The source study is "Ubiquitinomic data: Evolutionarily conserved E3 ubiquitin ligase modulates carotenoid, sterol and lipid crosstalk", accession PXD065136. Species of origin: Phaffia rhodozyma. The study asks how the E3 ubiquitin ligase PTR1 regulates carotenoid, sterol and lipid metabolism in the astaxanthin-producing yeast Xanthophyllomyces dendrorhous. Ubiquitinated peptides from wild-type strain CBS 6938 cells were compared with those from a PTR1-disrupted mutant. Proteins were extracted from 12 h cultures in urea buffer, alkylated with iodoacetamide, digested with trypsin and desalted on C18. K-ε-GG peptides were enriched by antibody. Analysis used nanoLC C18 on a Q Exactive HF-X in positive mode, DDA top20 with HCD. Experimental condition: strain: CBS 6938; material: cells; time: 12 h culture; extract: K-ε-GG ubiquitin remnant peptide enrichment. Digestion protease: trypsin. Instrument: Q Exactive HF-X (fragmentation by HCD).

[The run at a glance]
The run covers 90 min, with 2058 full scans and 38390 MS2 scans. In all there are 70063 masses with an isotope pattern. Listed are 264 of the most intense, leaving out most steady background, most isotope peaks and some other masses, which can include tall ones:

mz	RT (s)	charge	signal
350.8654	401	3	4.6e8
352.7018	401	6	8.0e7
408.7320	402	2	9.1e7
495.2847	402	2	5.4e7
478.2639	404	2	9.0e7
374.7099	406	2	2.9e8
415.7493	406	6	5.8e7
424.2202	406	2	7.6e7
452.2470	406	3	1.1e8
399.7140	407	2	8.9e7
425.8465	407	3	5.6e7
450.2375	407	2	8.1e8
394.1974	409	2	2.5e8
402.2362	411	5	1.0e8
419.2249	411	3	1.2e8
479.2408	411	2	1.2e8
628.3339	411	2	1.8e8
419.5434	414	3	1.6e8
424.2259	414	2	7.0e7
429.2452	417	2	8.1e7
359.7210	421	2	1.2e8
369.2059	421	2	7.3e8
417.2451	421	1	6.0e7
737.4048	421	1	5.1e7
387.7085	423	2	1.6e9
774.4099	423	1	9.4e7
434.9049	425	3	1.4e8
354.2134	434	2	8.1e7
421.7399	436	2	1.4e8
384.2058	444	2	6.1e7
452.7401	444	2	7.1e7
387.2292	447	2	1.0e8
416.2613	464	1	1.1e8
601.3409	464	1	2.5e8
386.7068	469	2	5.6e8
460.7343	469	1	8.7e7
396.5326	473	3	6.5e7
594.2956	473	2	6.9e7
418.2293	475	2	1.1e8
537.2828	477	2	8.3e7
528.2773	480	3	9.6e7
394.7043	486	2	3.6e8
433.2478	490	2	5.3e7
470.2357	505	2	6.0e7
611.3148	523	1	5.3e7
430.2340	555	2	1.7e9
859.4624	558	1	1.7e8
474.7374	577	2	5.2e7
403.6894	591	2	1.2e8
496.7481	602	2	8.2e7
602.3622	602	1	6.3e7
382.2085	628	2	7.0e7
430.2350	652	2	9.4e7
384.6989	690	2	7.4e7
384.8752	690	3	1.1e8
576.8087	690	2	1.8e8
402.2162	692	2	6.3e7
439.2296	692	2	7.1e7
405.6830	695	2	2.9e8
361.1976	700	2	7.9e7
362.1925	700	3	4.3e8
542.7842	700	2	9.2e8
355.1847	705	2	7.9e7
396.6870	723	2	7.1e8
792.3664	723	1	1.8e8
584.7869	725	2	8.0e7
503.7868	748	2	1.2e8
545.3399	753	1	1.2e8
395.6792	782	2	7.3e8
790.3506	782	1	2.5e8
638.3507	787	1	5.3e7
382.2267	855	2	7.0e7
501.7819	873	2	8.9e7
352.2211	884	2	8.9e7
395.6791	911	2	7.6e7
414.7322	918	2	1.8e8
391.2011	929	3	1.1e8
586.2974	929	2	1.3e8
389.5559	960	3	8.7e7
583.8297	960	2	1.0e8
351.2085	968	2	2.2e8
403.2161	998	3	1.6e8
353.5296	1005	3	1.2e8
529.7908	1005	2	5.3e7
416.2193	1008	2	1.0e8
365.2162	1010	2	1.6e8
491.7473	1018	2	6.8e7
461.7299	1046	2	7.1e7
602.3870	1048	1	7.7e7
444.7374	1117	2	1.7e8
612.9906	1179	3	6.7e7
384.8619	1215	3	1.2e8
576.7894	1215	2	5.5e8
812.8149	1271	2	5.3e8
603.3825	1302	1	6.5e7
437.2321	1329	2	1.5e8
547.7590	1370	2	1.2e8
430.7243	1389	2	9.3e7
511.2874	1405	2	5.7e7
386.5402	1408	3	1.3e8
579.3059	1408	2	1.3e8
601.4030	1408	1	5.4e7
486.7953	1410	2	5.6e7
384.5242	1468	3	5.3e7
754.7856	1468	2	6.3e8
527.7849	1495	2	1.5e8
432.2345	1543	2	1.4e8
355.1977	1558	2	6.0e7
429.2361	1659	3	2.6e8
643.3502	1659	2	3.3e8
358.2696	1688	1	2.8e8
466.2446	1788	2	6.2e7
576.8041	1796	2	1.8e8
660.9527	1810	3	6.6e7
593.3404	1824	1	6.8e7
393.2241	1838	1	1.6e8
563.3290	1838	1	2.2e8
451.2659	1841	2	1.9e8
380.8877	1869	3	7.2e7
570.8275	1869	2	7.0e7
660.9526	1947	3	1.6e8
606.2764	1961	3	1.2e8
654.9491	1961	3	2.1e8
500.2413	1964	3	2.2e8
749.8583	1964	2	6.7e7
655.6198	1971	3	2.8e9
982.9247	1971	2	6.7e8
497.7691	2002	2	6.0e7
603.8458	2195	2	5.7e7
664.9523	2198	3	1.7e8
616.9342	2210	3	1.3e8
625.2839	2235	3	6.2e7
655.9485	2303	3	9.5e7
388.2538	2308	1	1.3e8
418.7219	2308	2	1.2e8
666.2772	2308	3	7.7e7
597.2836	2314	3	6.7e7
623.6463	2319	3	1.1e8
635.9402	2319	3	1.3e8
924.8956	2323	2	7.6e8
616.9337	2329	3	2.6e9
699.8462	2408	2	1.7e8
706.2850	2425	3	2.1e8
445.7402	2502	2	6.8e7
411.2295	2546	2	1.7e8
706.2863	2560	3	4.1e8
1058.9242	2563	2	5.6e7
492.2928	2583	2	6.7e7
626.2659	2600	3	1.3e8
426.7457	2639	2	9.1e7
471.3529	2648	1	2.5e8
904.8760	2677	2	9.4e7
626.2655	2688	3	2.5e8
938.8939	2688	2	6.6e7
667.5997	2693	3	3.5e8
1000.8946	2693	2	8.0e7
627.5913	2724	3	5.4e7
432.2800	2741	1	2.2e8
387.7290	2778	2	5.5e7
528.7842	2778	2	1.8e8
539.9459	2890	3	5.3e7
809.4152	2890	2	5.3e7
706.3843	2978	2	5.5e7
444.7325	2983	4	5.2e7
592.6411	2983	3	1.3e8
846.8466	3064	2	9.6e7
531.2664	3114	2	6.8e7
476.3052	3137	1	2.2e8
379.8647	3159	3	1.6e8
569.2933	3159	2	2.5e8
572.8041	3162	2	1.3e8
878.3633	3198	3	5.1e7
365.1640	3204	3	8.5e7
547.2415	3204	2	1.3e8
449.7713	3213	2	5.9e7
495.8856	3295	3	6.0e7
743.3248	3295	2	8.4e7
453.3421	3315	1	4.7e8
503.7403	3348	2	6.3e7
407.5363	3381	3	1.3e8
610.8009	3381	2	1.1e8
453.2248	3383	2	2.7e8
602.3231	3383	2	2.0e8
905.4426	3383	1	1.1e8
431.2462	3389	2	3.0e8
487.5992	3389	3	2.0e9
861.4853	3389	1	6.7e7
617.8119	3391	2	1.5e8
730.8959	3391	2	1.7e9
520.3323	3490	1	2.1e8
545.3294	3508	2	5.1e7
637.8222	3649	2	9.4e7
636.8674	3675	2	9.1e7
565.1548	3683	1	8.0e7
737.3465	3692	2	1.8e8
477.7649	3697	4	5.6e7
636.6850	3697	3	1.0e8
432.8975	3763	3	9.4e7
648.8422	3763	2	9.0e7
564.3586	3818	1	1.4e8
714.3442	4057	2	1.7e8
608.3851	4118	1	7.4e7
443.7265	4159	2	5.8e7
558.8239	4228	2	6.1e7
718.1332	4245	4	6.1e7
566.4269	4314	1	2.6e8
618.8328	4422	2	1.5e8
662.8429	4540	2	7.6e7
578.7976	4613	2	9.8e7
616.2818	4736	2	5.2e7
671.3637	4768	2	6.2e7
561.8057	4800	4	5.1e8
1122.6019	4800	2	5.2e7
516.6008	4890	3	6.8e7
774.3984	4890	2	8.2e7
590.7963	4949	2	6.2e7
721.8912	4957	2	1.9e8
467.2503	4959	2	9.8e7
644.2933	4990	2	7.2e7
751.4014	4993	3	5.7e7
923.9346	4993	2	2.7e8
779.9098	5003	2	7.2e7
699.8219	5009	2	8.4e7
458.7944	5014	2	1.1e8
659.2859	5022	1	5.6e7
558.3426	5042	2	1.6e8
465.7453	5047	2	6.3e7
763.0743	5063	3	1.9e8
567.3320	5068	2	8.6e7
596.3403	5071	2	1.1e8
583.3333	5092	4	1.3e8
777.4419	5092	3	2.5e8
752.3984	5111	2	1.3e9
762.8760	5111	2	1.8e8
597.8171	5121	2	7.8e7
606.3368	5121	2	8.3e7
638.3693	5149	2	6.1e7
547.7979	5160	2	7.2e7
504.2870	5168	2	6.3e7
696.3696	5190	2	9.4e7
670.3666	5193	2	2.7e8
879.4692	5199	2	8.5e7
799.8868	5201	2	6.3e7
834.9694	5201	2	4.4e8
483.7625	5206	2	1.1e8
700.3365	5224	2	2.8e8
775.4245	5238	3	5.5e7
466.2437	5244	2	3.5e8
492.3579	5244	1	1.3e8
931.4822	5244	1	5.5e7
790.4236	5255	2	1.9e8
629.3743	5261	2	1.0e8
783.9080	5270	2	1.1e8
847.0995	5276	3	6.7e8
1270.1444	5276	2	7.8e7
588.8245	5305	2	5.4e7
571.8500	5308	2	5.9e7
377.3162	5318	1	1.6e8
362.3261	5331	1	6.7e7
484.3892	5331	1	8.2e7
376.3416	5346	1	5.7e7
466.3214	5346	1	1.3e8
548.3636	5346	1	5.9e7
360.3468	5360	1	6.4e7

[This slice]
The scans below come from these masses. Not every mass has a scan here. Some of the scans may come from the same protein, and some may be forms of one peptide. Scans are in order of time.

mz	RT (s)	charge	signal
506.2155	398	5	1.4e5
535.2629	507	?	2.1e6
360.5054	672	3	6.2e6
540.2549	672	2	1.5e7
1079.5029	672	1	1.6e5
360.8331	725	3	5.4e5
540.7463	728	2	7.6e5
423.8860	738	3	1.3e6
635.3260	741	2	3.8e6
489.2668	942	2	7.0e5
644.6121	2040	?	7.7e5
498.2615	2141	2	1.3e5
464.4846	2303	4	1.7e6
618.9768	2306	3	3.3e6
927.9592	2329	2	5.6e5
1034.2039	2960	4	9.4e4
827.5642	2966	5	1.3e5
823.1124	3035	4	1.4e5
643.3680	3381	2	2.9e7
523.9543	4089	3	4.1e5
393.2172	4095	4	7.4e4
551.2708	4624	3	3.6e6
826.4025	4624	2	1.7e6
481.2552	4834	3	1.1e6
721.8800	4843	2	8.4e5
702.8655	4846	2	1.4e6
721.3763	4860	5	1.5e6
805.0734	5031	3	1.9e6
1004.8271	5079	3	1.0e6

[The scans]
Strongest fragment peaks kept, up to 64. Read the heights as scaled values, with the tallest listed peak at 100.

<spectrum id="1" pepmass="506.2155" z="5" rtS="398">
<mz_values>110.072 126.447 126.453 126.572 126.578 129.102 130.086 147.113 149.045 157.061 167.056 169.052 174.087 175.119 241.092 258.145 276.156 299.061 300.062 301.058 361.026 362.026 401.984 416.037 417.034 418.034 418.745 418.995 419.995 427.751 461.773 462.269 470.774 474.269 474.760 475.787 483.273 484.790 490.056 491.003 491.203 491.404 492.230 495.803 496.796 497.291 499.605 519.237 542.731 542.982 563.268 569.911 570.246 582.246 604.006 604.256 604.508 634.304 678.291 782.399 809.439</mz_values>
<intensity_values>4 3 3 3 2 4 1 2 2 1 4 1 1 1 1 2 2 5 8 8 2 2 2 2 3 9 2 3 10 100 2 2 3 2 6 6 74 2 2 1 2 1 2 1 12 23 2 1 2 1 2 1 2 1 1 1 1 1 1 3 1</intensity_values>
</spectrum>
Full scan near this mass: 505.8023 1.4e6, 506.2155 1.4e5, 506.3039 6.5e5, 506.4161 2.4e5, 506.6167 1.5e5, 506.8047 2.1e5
What each peak is:
immonium H 110.07
y1-H2O 129.10
y2 276.16
y15+++ M+1 570.25
y2-H2O 258.15
y5 563.27
y4 492.23
y1 147.11
y15+++ 569.91
y6 634.30
y9++ 519.24
a2 174.09
y1-NH3 130.09
Suggested sequence: NSSAHGEHHDSHGHHEHAASEEK
Confidence: fairly confident
Protein: Uncharacterized protein (A0A0F7SNX6, Phaffia rhodozyma)

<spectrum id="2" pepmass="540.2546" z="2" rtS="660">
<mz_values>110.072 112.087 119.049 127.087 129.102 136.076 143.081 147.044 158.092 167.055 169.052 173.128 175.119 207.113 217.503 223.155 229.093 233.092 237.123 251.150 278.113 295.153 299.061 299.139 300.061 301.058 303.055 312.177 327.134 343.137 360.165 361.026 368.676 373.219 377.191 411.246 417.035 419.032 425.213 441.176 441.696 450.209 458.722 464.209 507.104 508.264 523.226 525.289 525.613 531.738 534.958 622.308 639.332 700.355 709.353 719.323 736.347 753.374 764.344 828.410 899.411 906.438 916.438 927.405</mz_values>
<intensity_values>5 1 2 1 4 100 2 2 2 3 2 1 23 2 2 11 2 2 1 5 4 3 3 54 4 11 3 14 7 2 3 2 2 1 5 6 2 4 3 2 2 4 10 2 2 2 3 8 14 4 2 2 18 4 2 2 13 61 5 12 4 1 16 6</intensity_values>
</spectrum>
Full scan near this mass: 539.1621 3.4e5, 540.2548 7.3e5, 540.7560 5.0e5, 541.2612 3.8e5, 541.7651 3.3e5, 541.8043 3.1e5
What each peak is:
immonium Y 136.08
y6 753.37
a2 299.14
y1 175.12
y5 639.33
y7 916.44
y2 312.18
y6-NH3 736.35
y7++ 458.72
y4 525.29
b2 327.13
y3 411.25
y6++ 377.19
immonium H 110.07
y7-NH3++ 450.21
y7-NH3 899.41
precursor-NH3++ 531.74
internal YN 278.11
y2-NH3 295.15
y6-NH3++ 368.68
y5-NH3 622.31
b3 441.18
y4-NH3 508.26
y1-NH3 158.09
internal NNN 343.14
internal NN 229.09
immonium R-NH3 112.09
Suggested sequence: YYNNNVHR
Confidence: confident
Protein: Spermidine synthase (A0A0F7SNB1, Phaffia rhodozyma)

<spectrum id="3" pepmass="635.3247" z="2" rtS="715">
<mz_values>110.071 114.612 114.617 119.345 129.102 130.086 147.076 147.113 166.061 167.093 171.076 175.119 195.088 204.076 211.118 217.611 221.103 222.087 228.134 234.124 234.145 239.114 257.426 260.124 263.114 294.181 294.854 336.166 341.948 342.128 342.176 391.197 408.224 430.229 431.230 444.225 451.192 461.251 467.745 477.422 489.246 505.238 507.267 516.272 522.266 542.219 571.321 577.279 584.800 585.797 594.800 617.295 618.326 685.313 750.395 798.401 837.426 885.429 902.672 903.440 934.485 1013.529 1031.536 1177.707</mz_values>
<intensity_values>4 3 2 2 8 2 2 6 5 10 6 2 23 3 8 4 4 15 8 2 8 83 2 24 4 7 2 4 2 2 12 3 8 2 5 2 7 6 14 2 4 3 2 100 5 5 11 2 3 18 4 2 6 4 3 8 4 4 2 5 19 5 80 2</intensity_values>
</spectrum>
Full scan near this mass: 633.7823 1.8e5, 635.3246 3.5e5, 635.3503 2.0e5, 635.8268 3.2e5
What each peak is:
y11++ 516.27
b2 239.11
y11 1031.54
internal STA 260.12
y10 934.49
y10++ 467.75
y2 234.15
y1-H2O 129.10
a2 211.12
y1 147.11
y11-H2O 1013.53
b3 336.17
immonium H 110.07
y9 837.43
b2-H2O 221.10
y12++ 584.80
y8 750.40
y11-H2O++ 507.27
y1-NH3 130.09
Suggested sequence: THPPSGSSTALSK
Confidence: confident
Protein: U5 snRNP-specific protein-like factor and related proteins (A0A0F7SEU5, Phaffia rhodozyma)

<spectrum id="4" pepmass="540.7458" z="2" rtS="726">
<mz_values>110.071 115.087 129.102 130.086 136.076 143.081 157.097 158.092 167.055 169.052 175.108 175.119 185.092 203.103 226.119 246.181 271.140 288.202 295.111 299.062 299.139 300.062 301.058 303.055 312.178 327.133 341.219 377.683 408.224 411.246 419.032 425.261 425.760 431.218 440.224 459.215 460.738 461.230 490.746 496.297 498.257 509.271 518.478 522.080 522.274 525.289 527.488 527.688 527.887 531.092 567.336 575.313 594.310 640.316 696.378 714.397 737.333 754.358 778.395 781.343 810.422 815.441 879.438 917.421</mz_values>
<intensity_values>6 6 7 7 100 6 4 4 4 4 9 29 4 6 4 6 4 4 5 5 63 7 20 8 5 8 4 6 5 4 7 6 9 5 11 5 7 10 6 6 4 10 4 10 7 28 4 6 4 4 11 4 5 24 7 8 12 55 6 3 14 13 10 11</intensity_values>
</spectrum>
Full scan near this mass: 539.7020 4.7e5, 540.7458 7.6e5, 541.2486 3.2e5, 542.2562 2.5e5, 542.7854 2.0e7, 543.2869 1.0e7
Relative to scan 2, this peptide measures about 0.98 Da heavier. Recurring here: scan 2's b2, y1, y2, y3 and y4. Moved by the same mass, divided by the ion's charge: that scan's y5 to 640.32, y6 to 754.36, y6++ to 377.68, y7 to 917.42, y7++ to 459.22.
What each peak is:
immonium Y 136.08
a2 299.14
y6 754.36
y1 175.12
y4 525.29
y5 640.32
y6-NH3 737.33
y7 917.42
b2 327.13
immonium H 110.07
y6++ 377.68
y2 312.18
y7++ 459.22
y3 411.25
y1-NH3 158.09
Suggested sequence: YYNN(+0.98)NVHR
Confidence: fairly confident
Protein: Spermidine synthase (A0A0F7SNB1, Phaffia rhodozyma)

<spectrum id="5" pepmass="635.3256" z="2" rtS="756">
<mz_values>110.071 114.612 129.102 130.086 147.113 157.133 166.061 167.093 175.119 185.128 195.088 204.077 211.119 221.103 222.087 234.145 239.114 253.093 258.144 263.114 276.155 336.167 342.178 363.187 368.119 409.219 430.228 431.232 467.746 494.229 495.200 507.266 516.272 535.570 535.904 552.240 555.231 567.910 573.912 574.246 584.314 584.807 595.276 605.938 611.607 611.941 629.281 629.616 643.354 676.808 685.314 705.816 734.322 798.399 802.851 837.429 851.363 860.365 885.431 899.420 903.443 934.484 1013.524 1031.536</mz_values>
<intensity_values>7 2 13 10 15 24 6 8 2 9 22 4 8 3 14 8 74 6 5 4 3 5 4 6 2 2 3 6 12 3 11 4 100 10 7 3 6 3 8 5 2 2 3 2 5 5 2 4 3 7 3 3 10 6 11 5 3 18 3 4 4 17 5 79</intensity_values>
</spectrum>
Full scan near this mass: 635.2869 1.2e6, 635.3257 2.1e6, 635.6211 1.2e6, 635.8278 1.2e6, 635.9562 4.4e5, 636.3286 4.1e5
The same precursor as scan 3. The peaks in common include that scan's b3, y1, y2, y9, y10, y10++, y11 and y11++.
What each peak is:
y11++ 516.27
y11 1031.54
b2 239.11
internal AL-CO 157.13
y10 934.48
y1 147.11
y1-H2O 129.10
y10++ 467.75
y1-NH3 130.09
internal AL 185.13
y2 234.15
a2 211.12
immonium H 110.07
y11-H2O 1013.52
b3 336.17
y9 837.43
y11-H2O++ 507.27
b2-H2O 221.10
Suggested sequence: THPPSGSSTALSK
Confidence: confident
Protein: U5 snRNP-specific protein-like factor and related proteins (A0A0F7SEU5, Phaffia rhodozyma)

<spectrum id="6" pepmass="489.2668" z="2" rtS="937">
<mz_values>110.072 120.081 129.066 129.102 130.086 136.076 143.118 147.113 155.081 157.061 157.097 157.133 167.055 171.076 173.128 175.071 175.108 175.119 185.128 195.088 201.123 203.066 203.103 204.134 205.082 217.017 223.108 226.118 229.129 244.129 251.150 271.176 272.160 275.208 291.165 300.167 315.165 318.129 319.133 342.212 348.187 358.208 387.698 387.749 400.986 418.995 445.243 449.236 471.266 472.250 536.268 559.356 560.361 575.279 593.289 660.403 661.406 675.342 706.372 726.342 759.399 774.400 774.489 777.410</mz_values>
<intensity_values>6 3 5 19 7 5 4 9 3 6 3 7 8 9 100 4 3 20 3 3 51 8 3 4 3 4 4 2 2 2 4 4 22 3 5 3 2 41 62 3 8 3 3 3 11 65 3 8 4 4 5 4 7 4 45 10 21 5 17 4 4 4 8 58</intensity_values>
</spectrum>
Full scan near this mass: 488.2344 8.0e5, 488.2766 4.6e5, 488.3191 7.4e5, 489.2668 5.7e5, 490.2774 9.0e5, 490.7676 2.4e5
What each peak is:
a2 173.13
y9 777.41
b2 201.12
y7 593.29
b3 272.16
y1-H2O 129.10
y8 706.37
y1 147.11
y4 348.19
y5 449.24
y1-NH3 130.09
internal AI-CO 157.13
y6 536.27
y3 291.17
b9 774.40
y7-H2O 575.28
y2 204.13
y9-H2O 759.40
internal AI 185.13
Suggested sequence: TVAIGSTGSGK
Confidence: confident
Protein: U5 snRNP-specific protein-like factor and related proteins (A0A0F7SEU5, Phaffia rhodozyma)

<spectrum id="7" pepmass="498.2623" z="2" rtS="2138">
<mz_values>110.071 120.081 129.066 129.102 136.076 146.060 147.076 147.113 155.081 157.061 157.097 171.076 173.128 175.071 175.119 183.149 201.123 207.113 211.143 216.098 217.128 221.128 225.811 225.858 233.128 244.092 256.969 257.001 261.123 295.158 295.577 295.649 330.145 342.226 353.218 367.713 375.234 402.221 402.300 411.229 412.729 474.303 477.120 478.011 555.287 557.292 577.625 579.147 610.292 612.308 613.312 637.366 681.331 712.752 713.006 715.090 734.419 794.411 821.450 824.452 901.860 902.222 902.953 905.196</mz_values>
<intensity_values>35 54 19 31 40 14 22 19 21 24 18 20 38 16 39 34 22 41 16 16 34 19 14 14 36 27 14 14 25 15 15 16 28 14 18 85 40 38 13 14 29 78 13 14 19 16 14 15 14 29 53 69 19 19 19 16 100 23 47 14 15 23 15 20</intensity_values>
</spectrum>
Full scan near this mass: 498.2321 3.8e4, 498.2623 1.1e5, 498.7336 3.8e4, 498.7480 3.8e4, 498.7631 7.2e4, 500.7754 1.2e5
What each peak is:
y6 734.42
y6++ 367.71
y4 474.30
y5 637.37
y7 821.45
immonium Y 136.08
y3 375.23
y1 175.12
y7-H2O++ 402.22
b3-H2O 244.09
b2-H2O 157.06
a2 147.08
b2 175.07
y7++ 411.23
Suggested sequence: SSSPYVLSR
Confidence: confident
Protein: Polyadenylation factor I complex, subunit, Yth1 (CPSF subunit) (A0A0F7SG45, Phaffia rhodozyma)

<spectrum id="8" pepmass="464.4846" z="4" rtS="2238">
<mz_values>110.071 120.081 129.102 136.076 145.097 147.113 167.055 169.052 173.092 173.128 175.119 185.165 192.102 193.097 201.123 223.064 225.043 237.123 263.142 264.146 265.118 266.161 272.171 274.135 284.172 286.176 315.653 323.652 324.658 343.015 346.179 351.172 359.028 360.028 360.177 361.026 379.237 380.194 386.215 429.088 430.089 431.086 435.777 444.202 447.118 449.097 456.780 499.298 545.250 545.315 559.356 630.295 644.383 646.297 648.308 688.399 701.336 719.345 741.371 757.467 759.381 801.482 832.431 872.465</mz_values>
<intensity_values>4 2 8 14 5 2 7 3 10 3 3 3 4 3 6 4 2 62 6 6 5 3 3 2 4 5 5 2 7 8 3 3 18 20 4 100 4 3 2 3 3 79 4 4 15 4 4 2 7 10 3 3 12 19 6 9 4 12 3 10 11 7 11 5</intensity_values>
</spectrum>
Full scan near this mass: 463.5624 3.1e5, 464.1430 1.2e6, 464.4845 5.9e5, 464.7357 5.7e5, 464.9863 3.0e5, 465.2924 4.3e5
What each peak is:
a2 237.12
y5 646.30
immonium Y 136.08
y6 759.38
y1-H2O 129.10
y4 545.25
internal PPHTNT 648.31
internal TAL 286.18
b2 265.12
y7 872.47
y2 284.17
immonium H 110.07
y3 444.20
y6++ 380.19
y2-H2O 266.16
y6-H2O 741.37
y1 147.11
y5++ 323.65
Suggested sequence: TYPPHTNTALLTTC(+57.02)HK
Confidence: confident
Protein: U5 snRNP-specific protein-like factor and related proteins (A0A0F7SEU5, Phaffia rhodozyma)

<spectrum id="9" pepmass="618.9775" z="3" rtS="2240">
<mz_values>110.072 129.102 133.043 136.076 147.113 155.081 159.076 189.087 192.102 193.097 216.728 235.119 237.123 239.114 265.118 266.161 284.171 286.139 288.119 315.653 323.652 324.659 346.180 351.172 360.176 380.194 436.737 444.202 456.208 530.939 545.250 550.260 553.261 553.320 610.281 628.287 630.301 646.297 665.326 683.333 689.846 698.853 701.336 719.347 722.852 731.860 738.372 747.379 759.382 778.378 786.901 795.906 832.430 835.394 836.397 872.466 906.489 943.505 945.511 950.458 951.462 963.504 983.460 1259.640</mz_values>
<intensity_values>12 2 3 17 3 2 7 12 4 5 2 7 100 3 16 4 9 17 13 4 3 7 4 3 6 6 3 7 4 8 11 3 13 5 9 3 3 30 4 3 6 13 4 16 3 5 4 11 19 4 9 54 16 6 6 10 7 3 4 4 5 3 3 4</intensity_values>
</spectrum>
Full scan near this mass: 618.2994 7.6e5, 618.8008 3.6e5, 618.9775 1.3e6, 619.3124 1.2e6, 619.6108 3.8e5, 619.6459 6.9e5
Same neutral mass as scan 8, in a different charge state and at about the same time. The peaks in common include scan 8's y2, y3, y4, y5, y5++, y6, y6++ and y7.
What each peak is:
a2 237.12
y14++ 795.91
y5 646.30
y6 759.38
immonium Y 136.08
b2 265.12
y12++ 698.85
immonium H 110.07
y4 545.25
y13++ 747.38
y7 872.47
y14-H2O++ 786.90
y2 284.17
y14+++ 530.94
internal PH 235.12
y3 444.20
y12-H2O++ 689.85
y6++ 380.19
y13-H2O++ 738.37
y2-H2O 266.16
y11 1259.64
internal HT 239.11
y1 147.11
b9 983.46
immonium C(cam) 133.04
y8 943.51
y5++ 323.65
y7++ 436.74
y5-H2O 628.29
y1-H2O 129.10
Suggested sequence: TYPPHTNTALLTTC(+57.02)HK
Confidence: confident
Protein: U5 snRNP-specific protein-like factor and related proteins (A0A0F7SEU5, Phaffia rhodozyma)

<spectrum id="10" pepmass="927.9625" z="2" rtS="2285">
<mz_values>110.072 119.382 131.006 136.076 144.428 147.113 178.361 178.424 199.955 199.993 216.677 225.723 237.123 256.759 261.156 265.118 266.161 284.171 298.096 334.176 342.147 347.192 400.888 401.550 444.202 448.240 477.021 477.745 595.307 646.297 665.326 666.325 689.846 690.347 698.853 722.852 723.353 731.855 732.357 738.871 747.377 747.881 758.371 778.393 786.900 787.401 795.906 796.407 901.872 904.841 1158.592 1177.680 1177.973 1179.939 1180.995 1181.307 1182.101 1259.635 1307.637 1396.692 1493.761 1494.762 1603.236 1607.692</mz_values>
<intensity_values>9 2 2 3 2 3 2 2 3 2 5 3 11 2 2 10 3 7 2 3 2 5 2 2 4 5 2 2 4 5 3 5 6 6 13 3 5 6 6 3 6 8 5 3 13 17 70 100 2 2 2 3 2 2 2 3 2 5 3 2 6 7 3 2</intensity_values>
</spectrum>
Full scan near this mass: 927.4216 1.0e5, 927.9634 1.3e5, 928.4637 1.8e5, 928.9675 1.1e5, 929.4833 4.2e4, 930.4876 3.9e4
The same neutral mass as scan 9, at another charge. Shared peaks include that scan's y1, y2, y3, y5, y11, y12++, y13++ and y14++.
What each peak is:
y14++ M+1 796.41
y14++ 795.91
y14-H2O++ M+1 787.40
y12++ 698.85
y14-H2O++ 786.90
a2 237.12
b2 265.12
immonium H 110.07
y13++ M+1 747.88
y2 284.17
y13 M+1 1494.76
y12-H2O++ M+1 690.35
y13 1493.76
y13++ 747.38
y12-H2O++ 689.85
y11 1259.64
y5 646.30
y3 444.20
immonium Y 136.08
y2-H2O 266.16
a3 334.18
y13-NH3++ 738.87
y1 147.11
y10 1158.59
y12 1396.69
internal C(+57.02)H 298.10
Suggested sequence: TYPPHTNTALLTTC(+57.02)HK
Confidence: confident
Protein: U5 snRNP-specific protein-like factor and related proteins (A0A0F7SEU5, Phaffia rhodozyma)

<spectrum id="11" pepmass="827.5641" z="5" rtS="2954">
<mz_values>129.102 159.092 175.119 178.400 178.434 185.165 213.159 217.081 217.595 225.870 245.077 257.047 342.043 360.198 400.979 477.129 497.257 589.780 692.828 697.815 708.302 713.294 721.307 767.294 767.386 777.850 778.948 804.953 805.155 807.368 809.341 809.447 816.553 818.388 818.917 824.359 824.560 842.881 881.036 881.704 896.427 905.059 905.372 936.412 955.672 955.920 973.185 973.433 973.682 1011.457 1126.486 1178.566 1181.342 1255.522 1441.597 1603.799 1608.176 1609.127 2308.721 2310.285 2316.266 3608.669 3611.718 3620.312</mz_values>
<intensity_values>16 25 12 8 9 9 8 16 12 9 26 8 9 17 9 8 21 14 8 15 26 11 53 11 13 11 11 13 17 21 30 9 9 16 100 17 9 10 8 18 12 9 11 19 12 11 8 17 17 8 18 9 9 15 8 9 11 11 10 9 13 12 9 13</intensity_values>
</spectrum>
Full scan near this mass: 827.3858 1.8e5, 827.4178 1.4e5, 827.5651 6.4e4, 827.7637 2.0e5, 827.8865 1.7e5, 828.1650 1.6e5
What each peak is:
y6 708.30
b2 245.08
y7 807.37
y8 936.41
a2 217.08
y1-H2O 129.10
y11++ 697.82
y9++ 589.78
b17++ 905.37
b8 767.29
b24+++ 881.04
Suggested sequence: DEAGGHEAPEKETAEEEEKQSTEEVSEK(+114.04)EVSESEEK
Confidence: fairly confident
Protein: Uncharacterized protein (A0A0F7SNX6, Phaffia rhodozyma)
Another precursor seems to contribute: VLWEDDEGNVHANR/2 at m/z 827.39, with y1 175.12, b2 213.16, y3 360.20, y4 497.26, y7 767.39, y8 896.43, y9 1011.46, y10 1126.49, y11 1255.52, y12 1441.60

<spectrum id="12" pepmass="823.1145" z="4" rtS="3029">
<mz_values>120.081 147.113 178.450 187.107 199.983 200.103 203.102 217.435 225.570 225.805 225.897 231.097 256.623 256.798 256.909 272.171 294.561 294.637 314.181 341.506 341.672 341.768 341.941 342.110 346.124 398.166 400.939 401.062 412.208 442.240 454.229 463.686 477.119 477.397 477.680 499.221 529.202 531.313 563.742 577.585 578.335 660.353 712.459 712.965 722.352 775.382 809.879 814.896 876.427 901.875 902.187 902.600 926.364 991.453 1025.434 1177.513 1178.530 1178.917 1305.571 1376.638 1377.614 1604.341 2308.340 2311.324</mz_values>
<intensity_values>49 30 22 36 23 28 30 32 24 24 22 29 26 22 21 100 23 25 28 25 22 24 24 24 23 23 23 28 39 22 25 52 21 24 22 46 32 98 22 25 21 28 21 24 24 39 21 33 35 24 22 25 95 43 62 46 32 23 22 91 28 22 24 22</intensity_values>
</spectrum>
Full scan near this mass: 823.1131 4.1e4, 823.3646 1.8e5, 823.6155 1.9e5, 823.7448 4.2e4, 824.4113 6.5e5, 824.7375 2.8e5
What each peak is:
y5 531.31
b8 926.36
b9 1025.43
b8++ 463.69
immonium F 120.08
y11 1177.51
y9 991.45
y7 775.38
y8 876.43
b4 529.20
y1 147.11
y6 660.35
internal PAND 398.17
internal TED 346.12
b10++ 563.74
y12 1305.57
internal K(+114.04)AQ 442.24
y14++ 809.88
Suggested sequence: FDEHPANDVTEDSDVK(+114.04)AQGEDTDEPSSIK
Confidence: confident
Protein: Uncharacterized protein (A0A0F7SNX6, Phaffia rhodozyma)

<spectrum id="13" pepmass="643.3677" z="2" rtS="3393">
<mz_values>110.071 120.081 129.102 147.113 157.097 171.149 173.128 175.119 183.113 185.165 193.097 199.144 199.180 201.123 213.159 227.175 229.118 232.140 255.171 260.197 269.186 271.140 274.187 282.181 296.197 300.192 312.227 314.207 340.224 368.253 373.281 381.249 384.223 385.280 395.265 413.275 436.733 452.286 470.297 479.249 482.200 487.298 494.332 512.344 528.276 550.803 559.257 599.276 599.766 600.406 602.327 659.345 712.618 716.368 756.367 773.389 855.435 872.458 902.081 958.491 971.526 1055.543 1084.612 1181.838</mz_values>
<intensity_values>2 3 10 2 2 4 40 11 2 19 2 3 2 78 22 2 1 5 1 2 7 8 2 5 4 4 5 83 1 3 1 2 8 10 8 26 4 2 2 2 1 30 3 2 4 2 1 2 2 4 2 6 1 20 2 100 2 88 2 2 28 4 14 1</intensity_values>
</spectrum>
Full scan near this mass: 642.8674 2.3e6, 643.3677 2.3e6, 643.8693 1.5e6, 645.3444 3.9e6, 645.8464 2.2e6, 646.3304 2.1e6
What each peak is:
y9 773.39
y10 872.46
b3 314.21
b2 201.12
a2 173.13
y5 487.30
y11 971.53
b4 413.28
internal VL 213.16
y8 716.37
internal VL-CO 185.17
y12 1084.61
y1 175.12
a4 385.28
internal VG-CO 129.10
internal VGGG 271.14
b4-H2O 395.27
y7 659.35
internal VLV 312.23
y10++ 436.73
internal VV-CO 171.15
b3-H2O 296.20
internal VV 199.14
b5-H2O 494.33
y6 602.33
y9-NH3 756.37
internal VG 157.10
y10-NH3 855.44
b5 512.34
y2 274.19
b2-H2O 183.11
Suggested sequence: TVLVVGGGDGGVVR via the M+1 peak
Confidence: confident
Protein: Spermidine synthase (A0A0F7SNB1, Phaffia rhodozyma)

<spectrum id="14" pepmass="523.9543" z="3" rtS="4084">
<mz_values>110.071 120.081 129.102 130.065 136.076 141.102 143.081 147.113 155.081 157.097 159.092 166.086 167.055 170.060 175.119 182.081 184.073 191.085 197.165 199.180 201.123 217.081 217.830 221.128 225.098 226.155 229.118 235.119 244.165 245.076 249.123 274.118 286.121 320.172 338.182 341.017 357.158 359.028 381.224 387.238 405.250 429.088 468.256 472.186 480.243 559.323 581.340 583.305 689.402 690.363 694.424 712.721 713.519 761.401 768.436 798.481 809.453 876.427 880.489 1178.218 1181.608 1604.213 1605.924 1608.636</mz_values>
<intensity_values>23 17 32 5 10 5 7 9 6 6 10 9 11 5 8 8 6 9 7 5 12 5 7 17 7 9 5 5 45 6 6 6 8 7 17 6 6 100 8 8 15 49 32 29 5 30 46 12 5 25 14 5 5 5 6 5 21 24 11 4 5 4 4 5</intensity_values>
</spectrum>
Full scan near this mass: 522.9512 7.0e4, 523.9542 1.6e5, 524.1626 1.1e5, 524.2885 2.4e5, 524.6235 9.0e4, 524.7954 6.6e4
What each peak is:
y5 581.34
y2 244.17
y4 468.26
y1-H2O 129.10
b5 559.32
internal PGMAD 472.19
b6 690.36
b8 876.43
immonium H 110.07
y7 809.45
internal LSH 338.18
b3 405.25
y6 694.42
y11++ 583.31
y8 880.49
immonium Y 136.08
y2-H2O 226.16
y1 147.11
internal PGM 286.12
b3-H2O 387.24
y3 381.22
internal LSH-H2O 320.17
internal PGMA 357.16
b7 761.40
Suggested sequence: KYLPGMADILSHPK
Confidence: confident
Protein: Spermidine synthase (A0A0F7SNB1, Phaffia rhodozyma)

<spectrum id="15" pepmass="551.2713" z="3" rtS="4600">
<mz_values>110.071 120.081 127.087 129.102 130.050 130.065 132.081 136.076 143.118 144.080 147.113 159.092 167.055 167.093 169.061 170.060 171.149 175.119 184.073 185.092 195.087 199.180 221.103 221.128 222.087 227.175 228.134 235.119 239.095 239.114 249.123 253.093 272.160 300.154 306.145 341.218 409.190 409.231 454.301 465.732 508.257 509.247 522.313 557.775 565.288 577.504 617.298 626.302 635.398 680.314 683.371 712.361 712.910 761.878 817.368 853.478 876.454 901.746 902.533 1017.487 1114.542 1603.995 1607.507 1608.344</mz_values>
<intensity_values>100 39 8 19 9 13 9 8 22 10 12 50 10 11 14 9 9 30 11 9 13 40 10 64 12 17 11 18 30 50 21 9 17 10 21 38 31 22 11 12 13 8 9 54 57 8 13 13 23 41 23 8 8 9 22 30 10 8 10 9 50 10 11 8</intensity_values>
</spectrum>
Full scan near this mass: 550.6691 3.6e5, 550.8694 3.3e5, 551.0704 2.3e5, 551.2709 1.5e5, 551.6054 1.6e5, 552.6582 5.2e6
What each peak is:
immonium H 110.07
y4 565.29
y9++ 557.78
immonium W 159.09
y9 1114.54
internal TH 239.11
y5 680.31
immonium F 120.08
y6++ 409.19
y1 175.12
y6 817.37
internal HP 235.12
a3 272.16
b2-H2O 169.06
y13+++ 508.26
b6-H2O 617.30
y10++ 626.30
y7++ 465.73
b3 300.15
internal TH-H2O 221.10
internal HD 253.09
internal PS 185.09
y8 1017.49
y13++ 761.88
b1 130.05
y8++ 509.25
Suggested sequence: (+42.01)-SGLTHPSIHDGWFR
Confidence: confident
Protein: Spermidine synthase (A0A0F7SNB1, Phaffia rhodozyma)

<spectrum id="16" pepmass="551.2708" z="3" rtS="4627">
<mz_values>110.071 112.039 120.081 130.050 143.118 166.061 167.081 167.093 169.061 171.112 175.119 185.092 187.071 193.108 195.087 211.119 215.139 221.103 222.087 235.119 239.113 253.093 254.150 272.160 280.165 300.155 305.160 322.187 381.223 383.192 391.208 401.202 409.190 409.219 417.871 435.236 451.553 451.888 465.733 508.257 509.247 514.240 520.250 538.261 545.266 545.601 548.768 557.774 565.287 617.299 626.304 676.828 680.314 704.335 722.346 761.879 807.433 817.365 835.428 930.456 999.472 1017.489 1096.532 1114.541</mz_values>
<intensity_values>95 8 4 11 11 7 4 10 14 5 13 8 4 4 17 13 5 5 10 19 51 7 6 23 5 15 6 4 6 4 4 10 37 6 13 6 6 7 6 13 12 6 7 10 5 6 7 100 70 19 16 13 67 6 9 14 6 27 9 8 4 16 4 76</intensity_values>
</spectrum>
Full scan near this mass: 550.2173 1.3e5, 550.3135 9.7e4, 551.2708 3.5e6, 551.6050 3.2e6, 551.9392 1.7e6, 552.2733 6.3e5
The same precursor as scan 15 and at about the same time. The peaks in common include scan 15's y7++, y8, y8++, y9, y9++, y10++, y13++ and y13+++.
What each peak is:
y9++ 557.77
immonium H 110.07
y9 1114.54
y4 565.29
y5 680.31
internal TH 239.11
y6++ 409.19
a3 272.16
b6-H2O 617.30
internal HP 235.12
y8 1017.49
y10++ 626.30
b3 300.16
b2-H2O 169.06
y13++ 761.88
y1 175.12
y11++ 676.83
y13+++ 508.26
internal TH-CO 211.12
y8++ 509.25
b1 130.05
internal GL-CO 143.12
b4 401.20
b5 538.26
b7 722.35
b8 835.43
internal PS 185.09
y7 930.46
b5-H2O 520.25
internal HD 253.09
y11+++ M+1 451.89
y9-H2O++ 548.77
a8 807.43
y11+++ 451.55
y7++ 465.73
internal GLTH 409.22
internal HPSI 435.24
b7-H2O 704.34
y2-NH3 305.16
precursor-H2O+++ M+1 545.60
internal TH-H2O 221.10
precursor-H2O+++ 545.27
internal LT 215.14
internal GL 171.11
internal PS-H2O 167.08
y2 322.19
b4-H2O 383.19
y9-H2O 1096.53
immonium F 120.08
y8-H2O 999.47
b2 187.07
Suggested sequence: (+42.01)-SGLTHPSIHDGWFR
Confidence: confident
Protein: Spermidine synthase (A0A0F7SNB1, Phaffia rhodozyma)

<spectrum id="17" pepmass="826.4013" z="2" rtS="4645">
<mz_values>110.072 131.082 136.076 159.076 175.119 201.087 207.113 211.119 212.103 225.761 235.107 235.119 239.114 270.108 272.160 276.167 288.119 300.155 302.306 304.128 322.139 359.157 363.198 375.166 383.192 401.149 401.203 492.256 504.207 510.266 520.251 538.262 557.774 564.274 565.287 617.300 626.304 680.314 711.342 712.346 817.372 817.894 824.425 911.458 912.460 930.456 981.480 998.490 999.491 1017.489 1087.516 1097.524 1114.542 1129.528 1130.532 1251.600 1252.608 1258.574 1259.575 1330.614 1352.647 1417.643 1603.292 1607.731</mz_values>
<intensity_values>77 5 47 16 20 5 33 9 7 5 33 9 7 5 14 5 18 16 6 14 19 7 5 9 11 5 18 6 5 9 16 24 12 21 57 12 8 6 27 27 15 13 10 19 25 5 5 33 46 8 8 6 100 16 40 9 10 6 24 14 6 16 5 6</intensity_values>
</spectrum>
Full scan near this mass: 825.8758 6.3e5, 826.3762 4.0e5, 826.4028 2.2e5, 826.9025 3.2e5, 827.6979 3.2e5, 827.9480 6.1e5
The same neutral mass as scan 16, at another charge and at about the same time. Shared peaks include scan 16's y1, y4, y5, y7, y8, y9, y9++ and y10++.
What each peak is:
y9 1114.54
immonium H 110.07
y4 565.29
b5 538.26
y1 175.12
b4 401.20
b3 300.16
b5-H2O 520.25
a2 159.08
y6 817.37
a3 272.16
b12 1330.61
precursor-NH3++ 817.89
b6-H2O 617.30
y9++ 557.77
b4-H2O 383.19
y10 M+1 1252.61
internal HP 235.12
internal TH-CO 211.12
y10 1251.60
a5 510.27
y8 1017.49
b10 1087.52
y10++ 626.30
internal TH 239.11
y11 1352.65
y5 680.31
y9-NH3 1097.52
y7 930.46
Suggested sequence: (+42.01)-SGLTHPSIHDGWFR
Confidence: confident
Protein: Spermidine synthase (A0A0F7SNB1, Phaffia rhodozyma)
Another precursor seems to contribute: YASAEMSSLFSNSTR/2 at m/z 825.88, with b2 235.11, y2 276.17, b3 322.14, y3 363.20, y5 564.27, y6 711.34, y7 824.43, y8 911.46, y9 998.49, y10 1129.53, y11 1258.57

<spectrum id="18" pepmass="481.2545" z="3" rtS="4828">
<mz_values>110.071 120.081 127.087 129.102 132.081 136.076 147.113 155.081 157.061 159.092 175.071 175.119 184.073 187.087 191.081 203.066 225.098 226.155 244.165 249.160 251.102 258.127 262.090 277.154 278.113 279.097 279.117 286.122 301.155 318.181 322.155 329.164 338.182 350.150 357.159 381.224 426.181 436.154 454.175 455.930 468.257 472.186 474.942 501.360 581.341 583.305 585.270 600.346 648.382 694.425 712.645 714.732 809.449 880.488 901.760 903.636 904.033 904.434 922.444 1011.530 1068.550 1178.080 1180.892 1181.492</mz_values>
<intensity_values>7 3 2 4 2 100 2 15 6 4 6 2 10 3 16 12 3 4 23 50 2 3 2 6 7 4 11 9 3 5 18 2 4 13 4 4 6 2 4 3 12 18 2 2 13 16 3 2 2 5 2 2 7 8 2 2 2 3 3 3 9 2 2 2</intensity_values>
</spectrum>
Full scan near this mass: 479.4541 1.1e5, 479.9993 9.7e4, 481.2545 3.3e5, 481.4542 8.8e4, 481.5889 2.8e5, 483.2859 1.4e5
Relative to scan 14, this peptide measures about 128.10 Da lighter. Shared peaks include scan 14's y2, y3, y4, y5, y6, y7, y8 and y11++. Shifted by that mass: scan 14's b3 to 277.15 (b2 here).
What each peak is:
immonium Y 136.08
a2 249.16
y2 244.17
internal PGMAD 472.19
y11++ 583.31
internal PG 155.08
y5 581.34
y4 468.26
y10 1068.55
internal PGM 286.12
y8 880.49
immonium H 110.07
y7 809.45
b2 277.15
y6 694.43
internal PGMA 357.16
y2-H2O 226.16
y3 381.22
y1-H2O 129.10
internal LSH 338.18
y9 1011.53
internal PGMADI 585.27
internal SH 225.10
y1 147.11
internal PG-CO 127.09
Suggested sequence: YLPGMADILSHPK
Confidence: confident
Protein: Spermidine synthase (A0A0F7SNB1, Phaffia rhodozyma)

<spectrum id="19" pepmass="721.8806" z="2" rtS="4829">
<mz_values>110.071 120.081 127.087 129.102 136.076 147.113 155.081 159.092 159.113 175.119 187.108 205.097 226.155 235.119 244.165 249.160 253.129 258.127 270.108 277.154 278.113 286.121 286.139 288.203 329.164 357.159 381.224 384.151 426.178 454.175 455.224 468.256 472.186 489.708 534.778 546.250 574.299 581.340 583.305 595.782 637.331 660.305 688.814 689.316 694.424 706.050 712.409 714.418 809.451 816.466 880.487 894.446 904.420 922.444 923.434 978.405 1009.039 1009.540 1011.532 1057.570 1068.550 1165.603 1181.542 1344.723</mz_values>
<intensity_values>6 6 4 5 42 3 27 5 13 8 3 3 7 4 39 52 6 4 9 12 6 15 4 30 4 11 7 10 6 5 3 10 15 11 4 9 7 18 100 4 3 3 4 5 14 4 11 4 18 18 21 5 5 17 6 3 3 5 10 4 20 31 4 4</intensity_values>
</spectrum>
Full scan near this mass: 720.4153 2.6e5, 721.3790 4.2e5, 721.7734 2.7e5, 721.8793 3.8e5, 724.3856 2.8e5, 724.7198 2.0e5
What each peak is:
y11++ 583.31
a2 249.16
immonium Y 136.08
y2 244.17
y11 1165.60
internal PG 155.08
y8 880.49
y10 1068.55
y7 809.45
y5 581.34
internal PGMAD 472.19
internal PGM 286.12
y6 694.42
b2 277.15
internal PGMA 357.16
y4 468.26
y9 1011.53
y3 381.22
y2-H2O 226.16
y11-H2O++ 574.30
immonium H 110.07
y1-H2O 129.10
y10++ 534.78
internal HP 235.12
internal PG-CO 127.09
y1 147.11
Suggested sequence: YLPGMADILSHPK via the M+1 peak
Confidence: confident
Protein: Spermidine synthase (A0A0F7SNB1, Phaffia rhodozyma)

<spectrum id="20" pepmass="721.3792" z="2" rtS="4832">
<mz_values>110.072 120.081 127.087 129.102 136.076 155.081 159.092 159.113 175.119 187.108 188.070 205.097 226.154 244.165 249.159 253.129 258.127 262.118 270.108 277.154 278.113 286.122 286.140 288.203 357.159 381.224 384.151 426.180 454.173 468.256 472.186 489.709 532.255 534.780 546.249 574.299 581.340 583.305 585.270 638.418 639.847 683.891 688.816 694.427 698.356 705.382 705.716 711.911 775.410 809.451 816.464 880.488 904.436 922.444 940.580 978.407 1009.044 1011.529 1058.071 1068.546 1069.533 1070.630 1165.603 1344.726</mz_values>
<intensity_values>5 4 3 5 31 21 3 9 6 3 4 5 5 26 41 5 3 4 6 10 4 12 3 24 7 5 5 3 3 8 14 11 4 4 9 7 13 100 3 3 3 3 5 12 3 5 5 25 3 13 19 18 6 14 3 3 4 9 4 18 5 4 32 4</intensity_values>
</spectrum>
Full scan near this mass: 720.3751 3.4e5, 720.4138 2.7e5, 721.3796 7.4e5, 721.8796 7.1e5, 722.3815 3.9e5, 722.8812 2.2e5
Same neutral mass as scan 18, in a different charge state and at about the same time. Recurring here: that scan's y4, y5, y6, y7, y8, y9, y10 and y11++.
What each peak is:
y11++ 583.31
a2 249.16
y11 1165.60
immonium Y 136.08
y2 244.17
internal PG 155.08
y8 880.49
y10 1068.55
internal PGMAD 472.19
y7 809.45
y5 581.34
y6 694.43
internal PGM 286.12
b2 277.15
y9 1011.53
y4 468.26
y11-H2O++ 574.30
internal PGMA 357.16
y1-H2O 129.10
y3 381.22
y2-H2O 226.15
immonium H 110.07
y10++ 534.78
internal PGMADI 585.27
y12++ 639.85
internal PG-CO 127.09
Suggested sequence: YLPGMADILSHPK
Confidence: confident
Protein: Spermidine synthase (A0A0F7SNB1, Phaffia rhodozyma)

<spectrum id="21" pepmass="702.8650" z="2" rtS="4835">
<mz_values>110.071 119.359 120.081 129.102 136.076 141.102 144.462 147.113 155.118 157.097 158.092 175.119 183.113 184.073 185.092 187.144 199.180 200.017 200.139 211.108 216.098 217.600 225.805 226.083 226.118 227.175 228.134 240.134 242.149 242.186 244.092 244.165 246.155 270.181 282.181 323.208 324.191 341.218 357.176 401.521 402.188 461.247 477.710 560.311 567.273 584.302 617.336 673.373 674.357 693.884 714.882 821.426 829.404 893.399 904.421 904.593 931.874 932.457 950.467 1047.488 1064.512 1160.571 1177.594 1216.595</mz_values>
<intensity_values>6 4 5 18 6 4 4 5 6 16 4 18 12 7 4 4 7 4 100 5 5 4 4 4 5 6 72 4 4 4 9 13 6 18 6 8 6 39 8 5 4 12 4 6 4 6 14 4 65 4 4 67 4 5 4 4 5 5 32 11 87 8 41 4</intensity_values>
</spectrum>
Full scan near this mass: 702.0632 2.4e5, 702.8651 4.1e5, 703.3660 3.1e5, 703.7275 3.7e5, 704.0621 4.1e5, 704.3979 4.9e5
What each peak is:
a2 200.14
y10 1064.51
b2 228.13
y8 821.43
y7 674.36
y11 1177.59
b3 341.22
y9 950.47
internal GV-CO 129.10
y1 175.12
internal GV 157.10
y6 617.34
y4 461.25
y10-NH3 1047.49
internal NE 244.09
internal LNE 357.18
b3-H2O 323.21
y11-NH3 1160.57
internal LL-CO 199.18
b3-NH3 324.19
internal LL 227.18
b5 584.30
y2 246.16
y5 560.31
immonium F 120.08
internal NT 216.10
y9-H2O 932.46
b2-NH3 211.11
y1-NH3 158.09
internal NE-H2O 226.08
b5-NH3 567.27
Suggested sequence: NLLNEFGGVNTAR
Confidence: confident
Protein: Spermidine synthase (A0A0F7SNB1, Phaffia rhodozyma)

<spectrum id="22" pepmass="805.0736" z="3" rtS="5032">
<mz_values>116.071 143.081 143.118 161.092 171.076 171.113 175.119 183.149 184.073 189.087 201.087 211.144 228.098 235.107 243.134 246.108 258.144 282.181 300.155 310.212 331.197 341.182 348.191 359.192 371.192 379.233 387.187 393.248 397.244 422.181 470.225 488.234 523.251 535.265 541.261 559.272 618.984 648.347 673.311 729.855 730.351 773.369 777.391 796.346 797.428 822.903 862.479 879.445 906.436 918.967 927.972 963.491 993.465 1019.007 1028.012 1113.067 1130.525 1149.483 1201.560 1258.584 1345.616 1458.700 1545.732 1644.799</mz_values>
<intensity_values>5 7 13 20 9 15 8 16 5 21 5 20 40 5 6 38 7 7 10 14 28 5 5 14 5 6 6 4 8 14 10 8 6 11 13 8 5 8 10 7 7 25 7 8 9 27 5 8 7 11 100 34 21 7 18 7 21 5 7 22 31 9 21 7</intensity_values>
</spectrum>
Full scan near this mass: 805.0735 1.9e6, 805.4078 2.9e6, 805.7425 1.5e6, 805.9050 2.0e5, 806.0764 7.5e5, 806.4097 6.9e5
What each peak is:
y17++ 927.97
b3-H2O 228.10
b3 246.11
y18++ 963.49
y12 1345.62
a4 331.20
y15++ 822.90
y14++ 773.37
y11 1258.58
y9 1130.53
b2 189.09
y14 1545.73
y8 993.47
internal PI 211.14
a2 161.09
y19++ 1028.01
internal PI-CO 183.15
internal GL 171.11
internal PIV 310.21
b4 359.19
y3 422.18
b6-H2O 541.26
internal GL-CO 143.12
y4 535.27
y17-H2O++ 918.97
internal GLE 300.16
y12++ 673.31
b5-H2O 470.23
y13 1458.70
b2-H2O 171.08
b5 488.23
b6 559.27
internal PIVS 397.24
y16++ 879.45
y1 175.12
y5 648.35
y19-H2O++ 1019.01
internal SGL 258.14
y10 1201.56
y21++ 1113.07
y15 1644.80
y6 777.39
internal API 282.18
y13++ M+1 730.35
y7 906.44
y13++ 729.86
internal SGLE 387.19
internal LE 243.13
b4-H2O 341.18
internal GLEA 371.19
internal EA 201.09
Suggested sequence: TSGLEAPIVSLSGAHSEEILSC(+57.02)R
Confidence: confident
Protein: U5 snRNP-specific protein-like factor and related proteins (A0A0F7SEU5, Phaffia rhodozyma)

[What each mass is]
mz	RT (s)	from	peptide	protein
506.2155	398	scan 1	NSSAHGEHHDSHGHHEHAASEEK	Uncharacterized protein (A0A0F7SNX6)
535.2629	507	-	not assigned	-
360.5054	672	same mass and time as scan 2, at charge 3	YYNNNVHR	Spermidine synthase (A0A0F7SNB1)
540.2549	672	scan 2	YYNNNVHR	Spermidine synthase (A0A0F7SNB1)
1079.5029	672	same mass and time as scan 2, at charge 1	YYNNNVHR	Spermidine synthase (A0A0F7SNB1)
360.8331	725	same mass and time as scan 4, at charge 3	YYNN(+0.98)NVHR	Spermidine synthase (A0A0F7SNB1)
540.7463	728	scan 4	YYNN(+0.98)NVHR	Spermidine synthase (A0A0F7SNB1)
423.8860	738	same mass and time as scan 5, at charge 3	THPPSGSSTALSK	U5 snRNP-specific protein-like factor and related proteins (A0A0F7SEU5)
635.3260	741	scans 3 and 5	THPPSGSSTALSK	U5 snRNP-specific protein-like factor and related proteins (A0A0F7SEU5)
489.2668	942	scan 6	TVAIGSTGSGK	U5 snRNP-specific protein-like factor and related proteins (A0A0F7SEU5)
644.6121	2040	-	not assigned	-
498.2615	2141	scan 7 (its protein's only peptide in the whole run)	SSSPYVLSR	Polyadenylation factor I complex, subunit, Yth1 (CPSF subunit) (A0A0F7SG45) (rests on one peptide)
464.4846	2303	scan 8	TYPPHTNTALLTTC(+57.02)HK	U5 snRNP-specific protein-like factor and related proteins (A0A0F7SEU5)
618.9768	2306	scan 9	TYPPHTNTALLTTC(+57.02)HK	U5 snRNP-specific protein-like factor and related proteins (A0A0F7SEU5)
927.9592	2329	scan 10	TYPPHTNTALLTTC(+57.02)HK	U5 snRNP-specific protein-like factor and related proteins (A0A0F7SEU5)
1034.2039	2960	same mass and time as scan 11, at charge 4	DEAGGHEAPEKETAEEEEKQSTEEVSEK(+114.04)EVSESEEK	Uncharacterized protein (A0A0F7SNX6)
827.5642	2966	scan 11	DEAGGHEAPEKETAEEEEKQSTEEVSEK(+114.04)EVSESEEK	Uncharacterized protein (A0A0F7SNX6)
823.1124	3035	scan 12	FDEHPANDVTEDSDVK(+114.04)AQGEDTDEPSSIK	Uncharacterized protein (A0A0F7SNX6)
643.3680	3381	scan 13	TVLVVGGGDGGVVR via the M+1 peak	Spermidine synthase (A0A0F7SNB1)
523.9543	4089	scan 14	KYLPGMADILSHPK	Spermidine synthase (A0A0F7SNB1)
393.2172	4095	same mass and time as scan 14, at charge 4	KYLPGMADILSHPK	Spermidine synthase (A0A0F7SNB1)
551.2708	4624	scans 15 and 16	(+42.01)-SGLTHPSIHDGWFR	Spermidine synthase (A0A0F7SNB1)
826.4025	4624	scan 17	(+42.01)-SGLTHPSIHDGWFR	Spermidine synthase (A0A0F7SNB1)
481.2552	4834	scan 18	YLPGMADILSHPK	Spermidine synthase (A0A0F7SNB1)
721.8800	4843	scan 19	YLPGMADILSHPK via the M+1 peak	Spermidine synthase (A0A0F7SNB1)
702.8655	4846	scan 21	NLLNEFGGVNTAR	Spermidine synthase (A0A0F7SNB1)
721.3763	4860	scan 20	YLPGMADILSHPK	Spermidine synthase (A0A0F7SNB1)
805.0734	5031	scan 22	TSGLEAPIVSLSGAHSEEILSC(+57.02)R	U5 snRNP-specific protein-like factor and related proteins (A0A0F7SEU5)
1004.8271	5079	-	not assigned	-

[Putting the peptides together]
- Scans 1, 11 and 12: 3 peptides of Uncharacterized protein (A0A0F7SNX6, Phaffia rhodozyma). These scans cover residues 74-96, 100-128 and 152-187 of its 208 residues.
- Scans 2, 4, 13, 14, 15, 16, 17, 18, 19, 20 and 21: 6 peptides of Spermidine synthase (A0A0F7SNB1, Phaffia rhodozyma). These scans cover residues 2-15, 89-102, 128-141, 264-271 and 289-301 of its 304 residues.
- Scans 3, 5, 6, 8, 9, 10 and 22: 4 peptides of U5 snRNP-specific protein-like factor and related proteins (A0A0F7SEU5, Phaffia rhodozyma). These scans cover residues 5-17, 33-43, 56-78 and 100-115 of its 375 residues.